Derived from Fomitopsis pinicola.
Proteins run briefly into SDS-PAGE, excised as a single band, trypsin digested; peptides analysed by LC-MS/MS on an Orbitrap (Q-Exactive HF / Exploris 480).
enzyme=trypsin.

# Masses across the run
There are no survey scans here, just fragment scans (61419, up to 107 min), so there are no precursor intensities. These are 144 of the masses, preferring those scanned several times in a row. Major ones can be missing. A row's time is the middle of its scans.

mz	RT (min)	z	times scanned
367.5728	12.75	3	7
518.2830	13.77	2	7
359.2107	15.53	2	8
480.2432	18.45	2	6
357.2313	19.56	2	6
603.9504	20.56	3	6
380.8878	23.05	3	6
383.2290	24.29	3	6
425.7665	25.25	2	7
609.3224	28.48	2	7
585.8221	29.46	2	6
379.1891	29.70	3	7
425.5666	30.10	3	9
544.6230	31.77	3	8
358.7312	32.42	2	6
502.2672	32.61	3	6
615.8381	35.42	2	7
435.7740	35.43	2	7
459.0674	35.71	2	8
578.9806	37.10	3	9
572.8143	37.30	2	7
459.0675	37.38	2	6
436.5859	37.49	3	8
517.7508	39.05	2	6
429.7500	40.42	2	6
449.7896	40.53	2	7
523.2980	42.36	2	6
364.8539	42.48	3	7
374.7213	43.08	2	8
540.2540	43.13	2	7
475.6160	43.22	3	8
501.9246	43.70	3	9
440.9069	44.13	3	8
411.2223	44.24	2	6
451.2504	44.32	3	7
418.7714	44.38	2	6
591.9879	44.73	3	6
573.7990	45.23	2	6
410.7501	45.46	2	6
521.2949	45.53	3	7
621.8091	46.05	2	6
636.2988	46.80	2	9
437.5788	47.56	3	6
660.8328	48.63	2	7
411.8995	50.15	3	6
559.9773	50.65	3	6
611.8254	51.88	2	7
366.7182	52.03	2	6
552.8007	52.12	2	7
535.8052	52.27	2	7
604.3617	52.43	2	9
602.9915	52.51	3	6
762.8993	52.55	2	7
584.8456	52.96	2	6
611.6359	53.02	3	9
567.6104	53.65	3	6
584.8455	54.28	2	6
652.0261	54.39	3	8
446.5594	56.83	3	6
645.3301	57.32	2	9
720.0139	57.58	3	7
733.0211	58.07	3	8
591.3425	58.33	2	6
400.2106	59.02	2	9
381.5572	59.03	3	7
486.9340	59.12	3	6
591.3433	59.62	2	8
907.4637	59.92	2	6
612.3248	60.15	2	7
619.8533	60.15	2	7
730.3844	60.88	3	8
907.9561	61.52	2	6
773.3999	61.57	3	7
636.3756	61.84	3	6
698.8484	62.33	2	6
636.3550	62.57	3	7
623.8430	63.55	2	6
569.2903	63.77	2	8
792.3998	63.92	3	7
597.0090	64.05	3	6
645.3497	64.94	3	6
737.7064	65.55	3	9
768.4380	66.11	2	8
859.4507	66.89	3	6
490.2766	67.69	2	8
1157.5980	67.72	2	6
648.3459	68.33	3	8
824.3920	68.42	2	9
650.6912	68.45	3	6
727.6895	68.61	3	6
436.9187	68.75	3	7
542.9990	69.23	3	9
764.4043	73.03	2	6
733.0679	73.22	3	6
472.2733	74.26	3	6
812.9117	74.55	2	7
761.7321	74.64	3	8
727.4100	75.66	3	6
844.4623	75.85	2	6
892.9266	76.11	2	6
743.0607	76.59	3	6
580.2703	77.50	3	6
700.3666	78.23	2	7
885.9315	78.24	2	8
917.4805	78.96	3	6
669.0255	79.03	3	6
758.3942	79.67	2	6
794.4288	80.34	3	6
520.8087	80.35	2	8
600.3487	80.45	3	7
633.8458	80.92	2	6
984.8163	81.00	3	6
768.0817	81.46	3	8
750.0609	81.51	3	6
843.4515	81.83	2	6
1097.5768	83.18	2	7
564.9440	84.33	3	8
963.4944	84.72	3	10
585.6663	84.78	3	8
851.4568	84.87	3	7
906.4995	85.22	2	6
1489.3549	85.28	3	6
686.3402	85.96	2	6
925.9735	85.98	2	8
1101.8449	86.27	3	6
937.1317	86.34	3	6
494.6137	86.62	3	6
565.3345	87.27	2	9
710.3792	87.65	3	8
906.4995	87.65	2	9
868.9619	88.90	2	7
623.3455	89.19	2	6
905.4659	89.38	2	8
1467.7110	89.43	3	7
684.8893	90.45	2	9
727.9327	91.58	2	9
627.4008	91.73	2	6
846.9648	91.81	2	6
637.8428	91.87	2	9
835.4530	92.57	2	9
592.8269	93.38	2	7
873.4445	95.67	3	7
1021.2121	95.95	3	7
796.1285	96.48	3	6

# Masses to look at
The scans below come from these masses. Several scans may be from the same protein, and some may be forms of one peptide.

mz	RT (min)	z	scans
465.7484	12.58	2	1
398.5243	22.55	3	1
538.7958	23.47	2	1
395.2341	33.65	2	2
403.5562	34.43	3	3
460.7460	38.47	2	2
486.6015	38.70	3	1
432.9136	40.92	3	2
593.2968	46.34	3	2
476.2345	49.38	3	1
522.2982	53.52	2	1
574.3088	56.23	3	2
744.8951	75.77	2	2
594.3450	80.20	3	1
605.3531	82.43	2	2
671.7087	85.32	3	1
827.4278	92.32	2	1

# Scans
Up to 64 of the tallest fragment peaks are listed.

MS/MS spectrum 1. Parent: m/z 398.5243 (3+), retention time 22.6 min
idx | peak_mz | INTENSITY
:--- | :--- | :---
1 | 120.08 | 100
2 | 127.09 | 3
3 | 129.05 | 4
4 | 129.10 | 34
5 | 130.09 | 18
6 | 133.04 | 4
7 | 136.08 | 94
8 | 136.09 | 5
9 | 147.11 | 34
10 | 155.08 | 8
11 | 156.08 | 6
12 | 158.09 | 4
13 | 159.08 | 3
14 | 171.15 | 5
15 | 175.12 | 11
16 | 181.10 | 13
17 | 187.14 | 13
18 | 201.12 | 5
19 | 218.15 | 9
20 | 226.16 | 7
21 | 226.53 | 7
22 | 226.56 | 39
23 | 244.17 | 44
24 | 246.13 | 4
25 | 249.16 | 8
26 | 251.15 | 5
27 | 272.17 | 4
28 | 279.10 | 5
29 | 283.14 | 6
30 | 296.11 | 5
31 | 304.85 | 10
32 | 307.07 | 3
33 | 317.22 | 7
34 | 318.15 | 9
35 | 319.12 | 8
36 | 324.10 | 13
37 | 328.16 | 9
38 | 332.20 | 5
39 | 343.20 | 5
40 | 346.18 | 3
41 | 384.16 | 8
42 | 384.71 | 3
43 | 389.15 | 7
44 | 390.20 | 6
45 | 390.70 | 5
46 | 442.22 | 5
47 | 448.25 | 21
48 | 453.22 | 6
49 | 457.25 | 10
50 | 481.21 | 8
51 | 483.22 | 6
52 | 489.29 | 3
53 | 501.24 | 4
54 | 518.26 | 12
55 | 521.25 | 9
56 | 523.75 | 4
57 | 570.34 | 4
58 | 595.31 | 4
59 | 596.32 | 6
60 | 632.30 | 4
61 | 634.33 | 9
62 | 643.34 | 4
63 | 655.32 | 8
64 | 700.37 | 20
Peak labels:
147.11	y1 +K
332.20	y3 +GQ
518.26	y5 +GE
655.32	y6 +H
328.16	y6 2+
384.71	y7 2+ +L
442.22	y8 2+ +D
523.75	y9 2+ +Y
129.10	y1-H2O
130.09	y1-NH3
501.24	y5-NH3
283.14	a2
120.08	imm(F)
136.08	imm(Y)
Rank 1: FYDLHGEGQK (confidence 99%)
Source protein: Lysine--tRNA ligase (FOMPIDRAFT_1025114, S8DX32, Fomitopsis schrenkii)

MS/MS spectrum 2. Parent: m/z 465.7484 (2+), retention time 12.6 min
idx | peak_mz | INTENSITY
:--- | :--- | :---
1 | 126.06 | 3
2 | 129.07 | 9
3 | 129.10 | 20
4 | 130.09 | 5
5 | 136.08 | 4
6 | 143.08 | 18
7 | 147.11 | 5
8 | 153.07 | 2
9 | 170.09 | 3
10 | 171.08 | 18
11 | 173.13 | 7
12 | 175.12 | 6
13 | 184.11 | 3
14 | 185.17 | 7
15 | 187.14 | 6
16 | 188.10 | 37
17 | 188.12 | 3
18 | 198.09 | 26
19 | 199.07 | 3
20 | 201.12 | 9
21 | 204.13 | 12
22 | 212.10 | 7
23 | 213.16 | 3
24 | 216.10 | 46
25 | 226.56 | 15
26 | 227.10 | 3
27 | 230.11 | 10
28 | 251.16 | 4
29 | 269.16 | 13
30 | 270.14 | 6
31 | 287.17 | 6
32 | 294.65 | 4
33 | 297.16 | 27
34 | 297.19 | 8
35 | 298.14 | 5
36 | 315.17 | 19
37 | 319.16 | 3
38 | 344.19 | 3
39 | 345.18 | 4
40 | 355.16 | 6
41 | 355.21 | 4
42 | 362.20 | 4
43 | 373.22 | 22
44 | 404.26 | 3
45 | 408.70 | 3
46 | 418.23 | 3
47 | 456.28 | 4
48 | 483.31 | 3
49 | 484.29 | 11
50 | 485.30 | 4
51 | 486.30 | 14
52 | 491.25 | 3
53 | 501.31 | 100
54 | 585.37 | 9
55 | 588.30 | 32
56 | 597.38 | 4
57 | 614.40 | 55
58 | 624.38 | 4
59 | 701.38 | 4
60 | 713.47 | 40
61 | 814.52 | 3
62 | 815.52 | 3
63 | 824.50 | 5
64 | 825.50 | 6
Peak labels:
147.11	y1 +K
362.20	y3 +QS
491.25	y4 +E
588.30	y5 +P
294.65	y5 2+
701.38	y6 +L
129.07	b2 +AG
230.11	b3 +T
129.10	y1-H2O
130.09	y1-NH3
344.19	y3-H2O
345.18	y3-NH3
212.10	b3-H2O
Rank 1: AGTLPEQSK (confidence 90%)
Source protein: Carrier domain-containing protein (FOMPIDRAFT_1169721, S8F6C6, Fomitopsis schrenkii)

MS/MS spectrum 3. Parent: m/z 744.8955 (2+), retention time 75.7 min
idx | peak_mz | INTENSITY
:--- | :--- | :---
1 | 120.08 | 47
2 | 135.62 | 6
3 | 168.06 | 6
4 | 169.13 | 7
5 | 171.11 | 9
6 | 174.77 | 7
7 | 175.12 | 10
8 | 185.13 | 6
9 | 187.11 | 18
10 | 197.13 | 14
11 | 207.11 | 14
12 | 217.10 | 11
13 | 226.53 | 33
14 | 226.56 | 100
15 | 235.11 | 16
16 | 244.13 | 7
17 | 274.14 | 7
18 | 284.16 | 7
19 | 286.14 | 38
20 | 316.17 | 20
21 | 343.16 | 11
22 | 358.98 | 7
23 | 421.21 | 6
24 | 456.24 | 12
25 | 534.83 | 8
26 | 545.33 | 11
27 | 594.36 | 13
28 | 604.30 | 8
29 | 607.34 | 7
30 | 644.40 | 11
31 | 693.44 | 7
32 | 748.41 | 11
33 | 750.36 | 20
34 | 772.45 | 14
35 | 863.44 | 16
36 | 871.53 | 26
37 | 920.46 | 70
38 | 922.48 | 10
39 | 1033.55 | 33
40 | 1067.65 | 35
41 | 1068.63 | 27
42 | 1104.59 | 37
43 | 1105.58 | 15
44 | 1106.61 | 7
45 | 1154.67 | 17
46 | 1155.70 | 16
Peak labels:
175.12	y1 +R
750.36	y6
863.44	y7 +L
920.46	y8 +G
1033.55	y9 +L
1104.59	y10 +A
171.11	b2 +LG
286.14	b3 +D
456.24	b5 +VA
343.16	int(GDVA)
120.08	imm(F)
Rank 1: LGDVALGLFNQGER (confidence 99%)
Source protein: Glucooligosaccharide oxidase (DAEQUDRAFT_717674, A0A165LPX3, Daedalea quercina)

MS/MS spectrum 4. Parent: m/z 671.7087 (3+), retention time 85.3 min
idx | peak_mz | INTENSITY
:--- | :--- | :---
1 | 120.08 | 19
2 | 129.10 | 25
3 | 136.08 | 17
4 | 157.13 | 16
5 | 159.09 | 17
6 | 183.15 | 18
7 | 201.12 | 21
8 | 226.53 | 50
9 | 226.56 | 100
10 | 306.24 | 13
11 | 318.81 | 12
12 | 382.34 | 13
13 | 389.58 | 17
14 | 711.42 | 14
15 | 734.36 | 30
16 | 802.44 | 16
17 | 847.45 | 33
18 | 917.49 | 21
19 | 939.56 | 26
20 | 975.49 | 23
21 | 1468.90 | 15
Peak labels:
734.36	y6
847.45	y7 +L
975.49	y8 +Q
939.56	b9
129.10	y1-H2O
Rank 1: LKDILGALDVQLSEEEIK (confidence 60%)
Source protein: Aldo/keto reductase (DAEQUDRAFT_729971, A0A165N9G2, Daedalea quercina), if the peptide is right

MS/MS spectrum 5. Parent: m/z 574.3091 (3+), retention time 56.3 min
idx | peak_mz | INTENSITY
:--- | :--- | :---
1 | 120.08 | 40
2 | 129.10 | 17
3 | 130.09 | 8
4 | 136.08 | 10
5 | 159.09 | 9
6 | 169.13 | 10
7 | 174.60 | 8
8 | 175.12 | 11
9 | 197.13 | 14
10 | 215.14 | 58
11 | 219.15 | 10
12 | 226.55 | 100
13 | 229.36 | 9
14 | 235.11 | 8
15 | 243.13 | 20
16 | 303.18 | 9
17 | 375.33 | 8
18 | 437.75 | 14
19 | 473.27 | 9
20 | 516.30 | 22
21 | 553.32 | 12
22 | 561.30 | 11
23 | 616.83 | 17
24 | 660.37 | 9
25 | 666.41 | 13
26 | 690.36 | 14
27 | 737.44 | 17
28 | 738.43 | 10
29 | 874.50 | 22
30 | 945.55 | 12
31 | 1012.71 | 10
Peak labels: none
Rank 1: none found

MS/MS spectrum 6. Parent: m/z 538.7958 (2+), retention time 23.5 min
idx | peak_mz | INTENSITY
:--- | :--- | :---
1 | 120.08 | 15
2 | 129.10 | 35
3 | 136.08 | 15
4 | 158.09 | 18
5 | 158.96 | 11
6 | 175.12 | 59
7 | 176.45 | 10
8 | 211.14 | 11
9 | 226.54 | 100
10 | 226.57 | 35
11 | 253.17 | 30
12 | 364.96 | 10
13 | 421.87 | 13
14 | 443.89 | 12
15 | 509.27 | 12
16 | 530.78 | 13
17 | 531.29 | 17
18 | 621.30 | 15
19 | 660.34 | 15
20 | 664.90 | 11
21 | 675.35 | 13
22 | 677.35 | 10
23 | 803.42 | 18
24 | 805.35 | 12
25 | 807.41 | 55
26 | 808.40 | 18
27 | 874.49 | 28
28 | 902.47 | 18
Peak labels:
175.12	y1 +R
531.29	y4 +EQV
660.34	y5 +E
807.41	y6 +F
675.35	b5
902.47	b7 +QV
158.09	y1-NH3
253.17	b2-NH3
874.49	a7
120.08	imm(F)
Rank 1: LRFEEQVR (confidence 99%)
Source protein: Lysine--tRNA ligase (FOMPIDRAFT_1025114, S8DX32, Fomitopsis schrenkii)

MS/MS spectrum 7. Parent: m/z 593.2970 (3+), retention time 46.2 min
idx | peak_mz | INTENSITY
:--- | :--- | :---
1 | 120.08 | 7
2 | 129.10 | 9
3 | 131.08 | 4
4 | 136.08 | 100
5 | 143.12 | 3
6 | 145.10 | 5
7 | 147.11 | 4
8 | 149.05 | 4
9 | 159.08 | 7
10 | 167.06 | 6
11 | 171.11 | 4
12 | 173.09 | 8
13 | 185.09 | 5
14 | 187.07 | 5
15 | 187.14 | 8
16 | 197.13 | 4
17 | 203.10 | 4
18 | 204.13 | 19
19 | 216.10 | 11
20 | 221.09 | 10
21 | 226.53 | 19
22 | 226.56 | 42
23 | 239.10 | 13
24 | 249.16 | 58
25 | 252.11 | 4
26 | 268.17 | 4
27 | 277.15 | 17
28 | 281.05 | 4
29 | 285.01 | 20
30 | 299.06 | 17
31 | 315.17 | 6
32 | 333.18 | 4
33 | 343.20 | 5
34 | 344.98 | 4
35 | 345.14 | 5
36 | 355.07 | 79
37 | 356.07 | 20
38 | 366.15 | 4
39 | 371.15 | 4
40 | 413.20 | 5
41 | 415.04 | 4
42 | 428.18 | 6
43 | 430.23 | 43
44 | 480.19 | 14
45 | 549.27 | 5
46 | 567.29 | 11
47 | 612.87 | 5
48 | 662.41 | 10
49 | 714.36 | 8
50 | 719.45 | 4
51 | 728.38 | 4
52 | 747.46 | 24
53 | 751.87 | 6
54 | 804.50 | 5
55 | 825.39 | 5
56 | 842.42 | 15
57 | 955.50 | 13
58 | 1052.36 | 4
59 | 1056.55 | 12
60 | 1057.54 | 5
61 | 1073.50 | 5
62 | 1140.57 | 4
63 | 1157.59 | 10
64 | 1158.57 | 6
Peak labels:
147.11	y1 +K
204.13	y2 +G
333.18	y3 +E
430.23	y4 +P
567.29	y5 +H
714.36	y6 +F
842.42	y7 +Q
955.50	y8 +L
1056.55	y9 +T
1157.59	y10 +T
277.15	b2 +YL
129.10	y1-H2O
315.17	y3-H2O
413.20	y4-NH3
549.27	y5-H2O
825.39	y7-NH3
1140.57	y10-NH3
249.16	a2
131.08	int(TG-CO)
159.08	int(TG)
185.09	int(TT-H2O)
187.07	int(GE)
203.10	int(TT)
216.10	int(TGG)
343.20	int(TLQ)
345.14	int(TGGE)
120.08	imm(F)
136.08	imm(Y)
Rank 1: YLTGGETTLQFHPEGK (confidence 99%)
Source protein: Lysine--tRNA ligase (FOMPIDRAFT_1025114, S8DX32, Fomitopsis schrenkii)

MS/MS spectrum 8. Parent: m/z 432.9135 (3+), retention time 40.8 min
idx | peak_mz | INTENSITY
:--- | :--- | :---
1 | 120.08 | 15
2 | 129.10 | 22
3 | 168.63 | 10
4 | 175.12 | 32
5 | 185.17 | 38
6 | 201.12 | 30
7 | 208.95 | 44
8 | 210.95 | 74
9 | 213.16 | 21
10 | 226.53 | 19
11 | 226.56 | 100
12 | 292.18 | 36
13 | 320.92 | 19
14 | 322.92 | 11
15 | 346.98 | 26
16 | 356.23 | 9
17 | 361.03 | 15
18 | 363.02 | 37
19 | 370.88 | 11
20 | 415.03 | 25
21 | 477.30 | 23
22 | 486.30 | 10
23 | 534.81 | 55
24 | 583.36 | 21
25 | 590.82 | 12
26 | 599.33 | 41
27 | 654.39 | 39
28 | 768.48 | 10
Peak labels:
175.12	y1 +R
356.23	y6 2+
477.30	y8 2+ +LE
534.81	y9 2+ +D
599.33	y10 2+ +E
590.82	y10-NH3 2+
201.12	a2
Rank 1: VEDLERVPALR (confidence 95%)
Source protein: Carrier domain-containing protein (FOMPIDRAFT_1169721, S8F6C6, Fomitopsis schrenkii)

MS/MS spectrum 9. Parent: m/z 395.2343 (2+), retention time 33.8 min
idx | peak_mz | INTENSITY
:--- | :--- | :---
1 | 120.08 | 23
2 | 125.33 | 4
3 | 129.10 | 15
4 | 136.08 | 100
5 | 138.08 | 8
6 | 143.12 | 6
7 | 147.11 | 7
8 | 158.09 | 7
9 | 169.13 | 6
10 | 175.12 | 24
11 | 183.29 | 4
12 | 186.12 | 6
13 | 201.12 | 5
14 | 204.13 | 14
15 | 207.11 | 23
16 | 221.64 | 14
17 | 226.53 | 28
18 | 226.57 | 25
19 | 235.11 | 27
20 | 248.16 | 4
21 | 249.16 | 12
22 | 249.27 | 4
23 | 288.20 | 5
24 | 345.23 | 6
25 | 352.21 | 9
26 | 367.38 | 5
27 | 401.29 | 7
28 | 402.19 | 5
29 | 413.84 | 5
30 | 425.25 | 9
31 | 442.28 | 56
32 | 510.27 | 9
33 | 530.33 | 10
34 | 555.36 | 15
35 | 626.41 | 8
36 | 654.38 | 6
Peak labels:
175.12	y1 +R
345.23	y3 +VA
442.28	y4 +P
221.64	y4 2+
555.36	y5 +I
626.41	y6 +A
235.11	b2 +YA
158.09	y1-NH3
425.25	y4-NH3
207.11	a2
136.08	imm(Y)
Rank 1: YAIPVAR (confidence 85%)
Source protein: NAD-binding protein (FOMPIDRAFT_87327, S8DU23, Fomitopsis schrenkii)

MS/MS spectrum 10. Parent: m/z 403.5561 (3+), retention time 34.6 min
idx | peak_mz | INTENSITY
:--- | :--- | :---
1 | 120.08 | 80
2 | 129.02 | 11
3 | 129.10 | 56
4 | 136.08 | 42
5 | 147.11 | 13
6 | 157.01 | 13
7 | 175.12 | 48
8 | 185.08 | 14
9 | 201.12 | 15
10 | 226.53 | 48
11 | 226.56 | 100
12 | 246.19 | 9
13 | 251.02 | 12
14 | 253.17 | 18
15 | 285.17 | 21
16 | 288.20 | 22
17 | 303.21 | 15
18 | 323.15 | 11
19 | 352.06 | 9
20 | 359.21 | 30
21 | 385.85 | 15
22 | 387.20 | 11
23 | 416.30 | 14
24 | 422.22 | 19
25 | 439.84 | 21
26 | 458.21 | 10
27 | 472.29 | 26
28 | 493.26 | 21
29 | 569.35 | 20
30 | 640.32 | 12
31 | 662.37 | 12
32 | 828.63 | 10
Peak labels:
175.12	y1 +R
359.21	y3 +SP
472.29	y4 +I
569.35	y5 +P
285.17	y5 2+
323.15	b3 +ANH
422.22	b4 +V
493.26	b5 +A
640.32	b6 +F
120.08	imm(F)
Rank 1: ANHVAFPISPR (confidence 99%)
Source protein: Carrier domain-containing protein (FOMPIDRAFT_1169721, S8F6C6, Fomitopsis schrenkii)

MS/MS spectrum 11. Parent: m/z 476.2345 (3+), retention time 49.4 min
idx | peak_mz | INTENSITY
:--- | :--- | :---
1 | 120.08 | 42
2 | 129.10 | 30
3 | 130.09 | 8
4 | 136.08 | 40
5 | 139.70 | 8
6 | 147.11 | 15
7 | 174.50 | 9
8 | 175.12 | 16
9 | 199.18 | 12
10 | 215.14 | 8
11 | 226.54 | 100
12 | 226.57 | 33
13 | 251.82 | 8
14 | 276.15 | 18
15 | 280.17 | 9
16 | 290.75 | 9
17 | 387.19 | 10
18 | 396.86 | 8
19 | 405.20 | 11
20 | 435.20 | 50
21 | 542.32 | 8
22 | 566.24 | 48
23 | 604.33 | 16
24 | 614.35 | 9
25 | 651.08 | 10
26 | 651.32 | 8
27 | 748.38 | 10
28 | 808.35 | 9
Peak labels:
147.11	y1 +K
276.15	y2 +E
405.20	y3 +E
748.38	y6 +ETL
435.20	b3 +RYD
566.24	b4 +M
129.10	y1-H2O
130.09	y1-NH3
387.19	y3-H2O
136.08	imm(Y)
Rank 1: RYDMIETLEEK (confidence 99%)
Source protein: Lysine--tRNA ligase (FOMPIDRAFT_1025114, S8DX32, Fomitopsis schrenkii)

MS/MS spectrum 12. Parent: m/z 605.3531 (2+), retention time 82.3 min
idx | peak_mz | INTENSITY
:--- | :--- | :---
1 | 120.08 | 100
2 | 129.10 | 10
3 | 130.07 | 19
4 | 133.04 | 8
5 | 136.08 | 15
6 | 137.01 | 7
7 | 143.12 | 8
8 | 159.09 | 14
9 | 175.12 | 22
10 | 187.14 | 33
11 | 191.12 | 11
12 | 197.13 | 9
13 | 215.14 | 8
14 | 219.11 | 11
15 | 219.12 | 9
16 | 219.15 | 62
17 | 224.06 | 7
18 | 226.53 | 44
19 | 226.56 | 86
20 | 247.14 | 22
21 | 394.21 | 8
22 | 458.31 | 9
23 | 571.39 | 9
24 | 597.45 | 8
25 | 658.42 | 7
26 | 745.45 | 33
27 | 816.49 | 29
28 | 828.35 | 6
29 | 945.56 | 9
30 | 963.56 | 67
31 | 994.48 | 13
Peak labels:
175.12	y1 +R
458.31	y4 +GIL
571.39	y5 +I
658.42	y6 +S
745.45	y7 +S
816.49	y8 +A
963.56	y9 +F
247.14	b2 +FV
394.21	b3 +F
945.56	y9-H2O
219.15	a2
191.12	int(FA-CO)
219.11	int(FA)
120.08	imm(F)
Rank 1: FVFASSIGILR (confidence 99%)
Source protein: Carrier domain-containing protein (FOMPIDRAFT_1169721, S8F6C6, Fomitopsis schrenkii)

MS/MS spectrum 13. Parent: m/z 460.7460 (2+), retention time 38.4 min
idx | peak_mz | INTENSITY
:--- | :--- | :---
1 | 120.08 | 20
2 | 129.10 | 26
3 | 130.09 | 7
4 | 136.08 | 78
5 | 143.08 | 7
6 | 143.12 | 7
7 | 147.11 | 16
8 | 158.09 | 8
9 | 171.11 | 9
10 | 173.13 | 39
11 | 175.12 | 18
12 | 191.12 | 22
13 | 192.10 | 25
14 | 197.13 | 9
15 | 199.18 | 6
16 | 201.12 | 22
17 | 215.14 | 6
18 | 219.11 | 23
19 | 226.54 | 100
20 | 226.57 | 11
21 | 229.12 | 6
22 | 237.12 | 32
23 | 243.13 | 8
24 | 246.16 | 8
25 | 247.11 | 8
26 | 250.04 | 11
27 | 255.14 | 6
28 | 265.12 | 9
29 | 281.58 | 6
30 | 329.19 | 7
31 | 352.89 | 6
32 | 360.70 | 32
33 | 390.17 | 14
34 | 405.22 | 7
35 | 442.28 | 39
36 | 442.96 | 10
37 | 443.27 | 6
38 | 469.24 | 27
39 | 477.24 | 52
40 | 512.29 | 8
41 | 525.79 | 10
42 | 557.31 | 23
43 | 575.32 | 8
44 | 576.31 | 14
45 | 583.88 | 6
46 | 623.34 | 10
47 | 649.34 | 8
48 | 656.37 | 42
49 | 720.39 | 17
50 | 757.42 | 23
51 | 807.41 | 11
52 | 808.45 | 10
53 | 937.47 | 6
Peak labels:
175.12	y1 +R
329.19	y3 +GP
442.28	y4 +L
557.31	y5 +D
656.37	y6 +V
757.42	y7 +T
265.12	b2 +YT
158.09	y1-NH3
255.14	y2-NH3
247.11	b2-H2O
237.12	a2
136.08	imm(Y)
Rank 1: YTVDLGPR (confidence 99%)
Source protein: Carrier domain-containing protein (FOMPIDRAFT_1169721, S8F6C6, Fomitopsis schrenkii)

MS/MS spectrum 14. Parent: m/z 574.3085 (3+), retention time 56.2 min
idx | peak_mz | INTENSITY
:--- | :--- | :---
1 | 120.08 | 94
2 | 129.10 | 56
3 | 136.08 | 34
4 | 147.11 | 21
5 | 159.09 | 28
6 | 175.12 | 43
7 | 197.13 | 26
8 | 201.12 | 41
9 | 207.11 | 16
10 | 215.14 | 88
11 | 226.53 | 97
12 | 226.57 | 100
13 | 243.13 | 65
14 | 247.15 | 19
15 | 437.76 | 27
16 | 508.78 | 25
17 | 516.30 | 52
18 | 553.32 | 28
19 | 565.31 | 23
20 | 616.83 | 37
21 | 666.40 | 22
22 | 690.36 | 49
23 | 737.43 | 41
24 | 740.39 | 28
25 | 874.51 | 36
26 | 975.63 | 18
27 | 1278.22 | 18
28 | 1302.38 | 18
Peak labels:
553.32	y5
666.40	y6 +I
737.43	y7 +A
874.51	y8 +H
437.76	y8 2+
508.78	y10 2+ +AA
616.83	y12 2+ +SE
690.36	y13 2+ +F
243.13	b2 +EI
215.14	a2
247.15	int(VF)
120.08	imm(F)
Rank 1: EIVFSEAAHAIHVGAR[Methyl] (confidence 40%)
Source protein: Carrier domain-containing protein (FOMPIDRAFT_1169721, S8F6C6, Fomitopsis schrenkii), if the peptide is right

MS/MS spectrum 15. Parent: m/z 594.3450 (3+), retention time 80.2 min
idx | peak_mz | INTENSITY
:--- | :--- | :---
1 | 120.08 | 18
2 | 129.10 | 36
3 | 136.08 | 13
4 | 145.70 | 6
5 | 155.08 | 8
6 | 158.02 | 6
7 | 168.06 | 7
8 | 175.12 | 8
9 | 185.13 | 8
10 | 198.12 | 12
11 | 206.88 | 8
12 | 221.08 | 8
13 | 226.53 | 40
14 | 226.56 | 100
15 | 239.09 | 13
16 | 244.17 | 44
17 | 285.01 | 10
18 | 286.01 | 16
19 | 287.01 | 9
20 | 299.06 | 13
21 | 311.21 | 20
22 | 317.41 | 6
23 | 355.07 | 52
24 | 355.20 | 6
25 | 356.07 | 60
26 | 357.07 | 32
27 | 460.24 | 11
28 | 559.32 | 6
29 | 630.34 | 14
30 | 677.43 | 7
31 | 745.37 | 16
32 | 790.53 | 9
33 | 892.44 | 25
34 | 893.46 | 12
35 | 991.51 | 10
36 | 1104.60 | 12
Peak labels: none
Rank 1: no peptide assigned

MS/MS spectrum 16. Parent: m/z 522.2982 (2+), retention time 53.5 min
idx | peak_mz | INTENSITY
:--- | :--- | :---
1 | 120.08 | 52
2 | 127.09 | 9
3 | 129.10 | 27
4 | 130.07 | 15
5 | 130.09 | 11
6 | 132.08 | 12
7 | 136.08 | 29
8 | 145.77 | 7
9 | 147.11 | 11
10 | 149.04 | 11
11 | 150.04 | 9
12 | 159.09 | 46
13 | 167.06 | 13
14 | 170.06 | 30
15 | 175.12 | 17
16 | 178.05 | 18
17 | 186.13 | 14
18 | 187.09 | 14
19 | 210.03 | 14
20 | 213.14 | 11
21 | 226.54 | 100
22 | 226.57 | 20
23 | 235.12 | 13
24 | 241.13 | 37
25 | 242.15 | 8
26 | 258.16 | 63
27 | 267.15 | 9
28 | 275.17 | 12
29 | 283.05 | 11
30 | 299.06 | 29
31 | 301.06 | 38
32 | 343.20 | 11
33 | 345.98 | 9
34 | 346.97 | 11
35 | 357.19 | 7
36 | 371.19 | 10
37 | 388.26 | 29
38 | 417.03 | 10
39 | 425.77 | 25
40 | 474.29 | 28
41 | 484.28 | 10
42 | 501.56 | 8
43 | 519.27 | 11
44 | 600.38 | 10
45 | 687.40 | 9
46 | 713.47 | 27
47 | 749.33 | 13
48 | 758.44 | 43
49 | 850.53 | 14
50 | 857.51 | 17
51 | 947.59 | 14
Peak labels:
147.11	y1 +K
275.17	y2 +Q
388.26	y3 +L
687.40	y6 +EGI
758.44	y7 +A
857.51	y8 +V
129.10	y1-H2O
130.09	y1-NH3
258.16	a2
159.09	imm(W)
Rank 1: WVAEGILQK (confidence 99%)
Source protein: Carrier domain-containing protein (FOMPIDRAFT_1169721, S8F6C6, Fomitopsis schrenkii)

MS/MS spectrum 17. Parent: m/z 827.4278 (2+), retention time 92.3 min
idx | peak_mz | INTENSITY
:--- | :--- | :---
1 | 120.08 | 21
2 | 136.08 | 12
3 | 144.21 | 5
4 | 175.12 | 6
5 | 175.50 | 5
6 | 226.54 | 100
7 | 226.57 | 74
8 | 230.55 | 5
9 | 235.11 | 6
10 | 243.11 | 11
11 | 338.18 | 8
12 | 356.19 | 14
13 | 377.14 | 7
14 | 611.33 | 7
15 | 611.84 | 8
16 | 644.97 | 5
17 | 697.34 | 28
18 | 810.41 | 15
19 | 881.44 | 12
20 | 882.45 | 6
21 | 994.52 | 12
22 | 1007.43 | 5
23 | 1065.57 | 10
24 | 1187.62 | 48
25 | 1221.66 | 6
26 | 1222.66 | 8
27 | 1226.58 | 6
Peak labels:
810.41	y7
881.44	y8 +A
994.52	y9 +L
1065.57	y10 +A
120.08	imm(F)
Rank 1: VDFNLALASFESNVK (confidence 90%)
Source protein: Carrier domain-containing protein (FOMPIDRAFT_1169721, S8F6C6, Fomitopsis schrenkii)

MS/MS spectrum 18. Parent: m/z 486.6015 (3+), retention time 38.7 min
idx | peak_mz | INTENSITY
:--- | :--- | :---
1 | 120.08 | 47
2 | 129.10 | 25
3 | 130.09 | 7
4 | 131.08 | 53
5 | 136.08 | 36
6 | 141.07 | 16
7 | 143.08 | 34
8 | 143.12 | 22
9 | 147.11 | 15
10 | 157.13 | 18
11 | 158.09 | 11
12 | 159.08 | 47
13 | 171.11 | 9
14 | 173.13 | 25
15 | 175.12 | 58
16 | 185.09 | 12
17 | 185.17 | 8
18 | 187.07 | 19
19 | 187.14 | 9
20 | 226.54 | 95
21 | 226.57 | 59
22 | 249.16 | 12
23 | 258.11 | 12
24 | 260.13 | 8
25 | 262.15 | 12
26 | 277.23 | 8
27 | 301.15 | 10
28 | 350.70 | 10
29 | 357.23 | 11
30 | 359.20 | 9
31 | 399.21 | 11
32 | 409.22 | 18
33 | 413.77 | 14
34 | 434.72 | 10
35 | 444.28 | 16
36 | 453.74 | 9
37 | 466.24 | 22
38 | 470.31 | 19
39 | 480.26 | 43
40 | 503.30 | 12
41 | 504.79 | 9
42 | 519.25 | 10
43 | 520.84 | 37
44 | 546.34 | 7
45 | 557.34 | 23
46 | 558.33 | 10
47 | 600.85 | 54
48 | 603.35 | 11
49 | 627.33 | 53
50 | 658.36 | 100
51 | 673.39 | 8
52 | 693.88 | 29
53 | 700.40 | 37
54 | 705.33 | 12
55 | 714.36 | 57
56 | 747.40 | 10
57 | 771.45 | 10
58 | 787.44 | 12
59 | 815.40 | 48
Peak labels:
175.12	y1 +R
557.34	y5
357.23	y6 2+ +R
413.77	y7 2+ +L
470.31	y8 2+ +L
520.84	y9 2+ +T
600.85	y10 2+ +C[Carbamidomethyl]
658.36	y11 2+ +D
693.88	y12 2+ +A
143.08	b2 +AA
258.11	b3 +D
158.09	y1-NH3
Rank 1: AADC[Carbamidomethyl]TLLRPTIAR (confidence 99%)
Source protein: Carrier domain-containing protein (FOMPIDRAFT_1169721, S8F6C6, Fomitopsis schrenkii)
Further peaks fit a co-eluting peptide: SATSFAFSR (2+, m/z 487.24): b2 159.08, b3 260.13, y2 262.15, y3 409.22, y4 480.26, y5 627.33, y6 714.36, y7 815.40

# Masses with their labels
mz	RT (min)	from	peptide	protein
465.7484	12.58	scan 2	AGTLPEQSK	Carrier domain-containing protein (S8F6C6)
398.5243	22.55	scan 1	FYDLHGEGQK	Lysine--tRNA ligase (S8DX32)
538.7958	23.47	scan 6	LRFEEQVR	Lysine--tRNA ligase (S8DX32)
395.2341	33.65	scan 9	YAIPVAR	NAD-binding protein (S8DU23)
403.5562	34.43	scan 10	ANHVAFPISPR	Carrier domain-containing protein (S8F6C6)
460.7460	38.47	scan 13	YTVDLGPR	Carrier domain-containing protein (S8F6C6)
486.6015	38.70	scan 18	AADC[Carbamidomethyl]TLLRPTIAR	Carrier domain-containing protein (S8F6C6)
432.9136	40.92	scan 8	VEDLERVPALR	Carrier domain-containing protein (S8F6C6)
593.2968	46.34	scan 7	YLTGGETTLQFHPEGK	Lysine--tRNA ligase (S8DX32)
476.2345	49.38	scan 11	RYDMIETLEEK	Lysine--tRNA ligase (S8DX32)
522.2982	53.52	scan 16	WVAEGILQK	Carrier domain-containing protein (S8F6C6)
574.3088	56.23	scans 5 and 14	EIVFSEAAHAIHVGAR[Methyl] (only a guess)	Carrier domain-containing protein (S8F6C6), if the peptide is right
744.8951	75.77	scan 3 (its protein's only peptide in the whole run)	LGDVALGLFNQGER	Glucooligosaccharide oxidase (A0A165LPX3) (rests on one peptide)
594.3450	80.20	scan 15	unlabelled	-
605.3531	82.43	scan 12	FVFASSIGILR	Carrier domain-containing protein (S8F6C6)
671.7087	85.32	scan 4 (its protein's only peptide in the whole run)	LKDILGALDVQLSEEEIK (uncertain)	Aldo/keto reductase (A0A165N9G2), if the peptide is right (rests on one peptide)
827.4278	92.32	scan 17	VDFNLALASFESNVK	Carrier domain-containing protein (S8F6C6)

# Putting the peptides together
- Scans 1, 6, 7 and 11: 4 peptides of Lysine--tRNA ligase (FOMPIDRAFT_1025114, S8DX32, Fomitopsis schrenkii). These scans cover residues 135-144, 355-370, 386-396 and 503-510 of its 582 residues.
- Scans 2, 8, 10, 12, 13, 16, 17 and 18: 8 peptides of Carrier domain-containing protein (FOMPIDRAFT_1169721, S8F6C6, Fomitopsis schrenkii). These scans cover residues 114-124, 690-697, 811-825, 843-853, 881-902, 1005-1013 and 1020-1030 of its 1094 residues. Scan 14 may belong here too.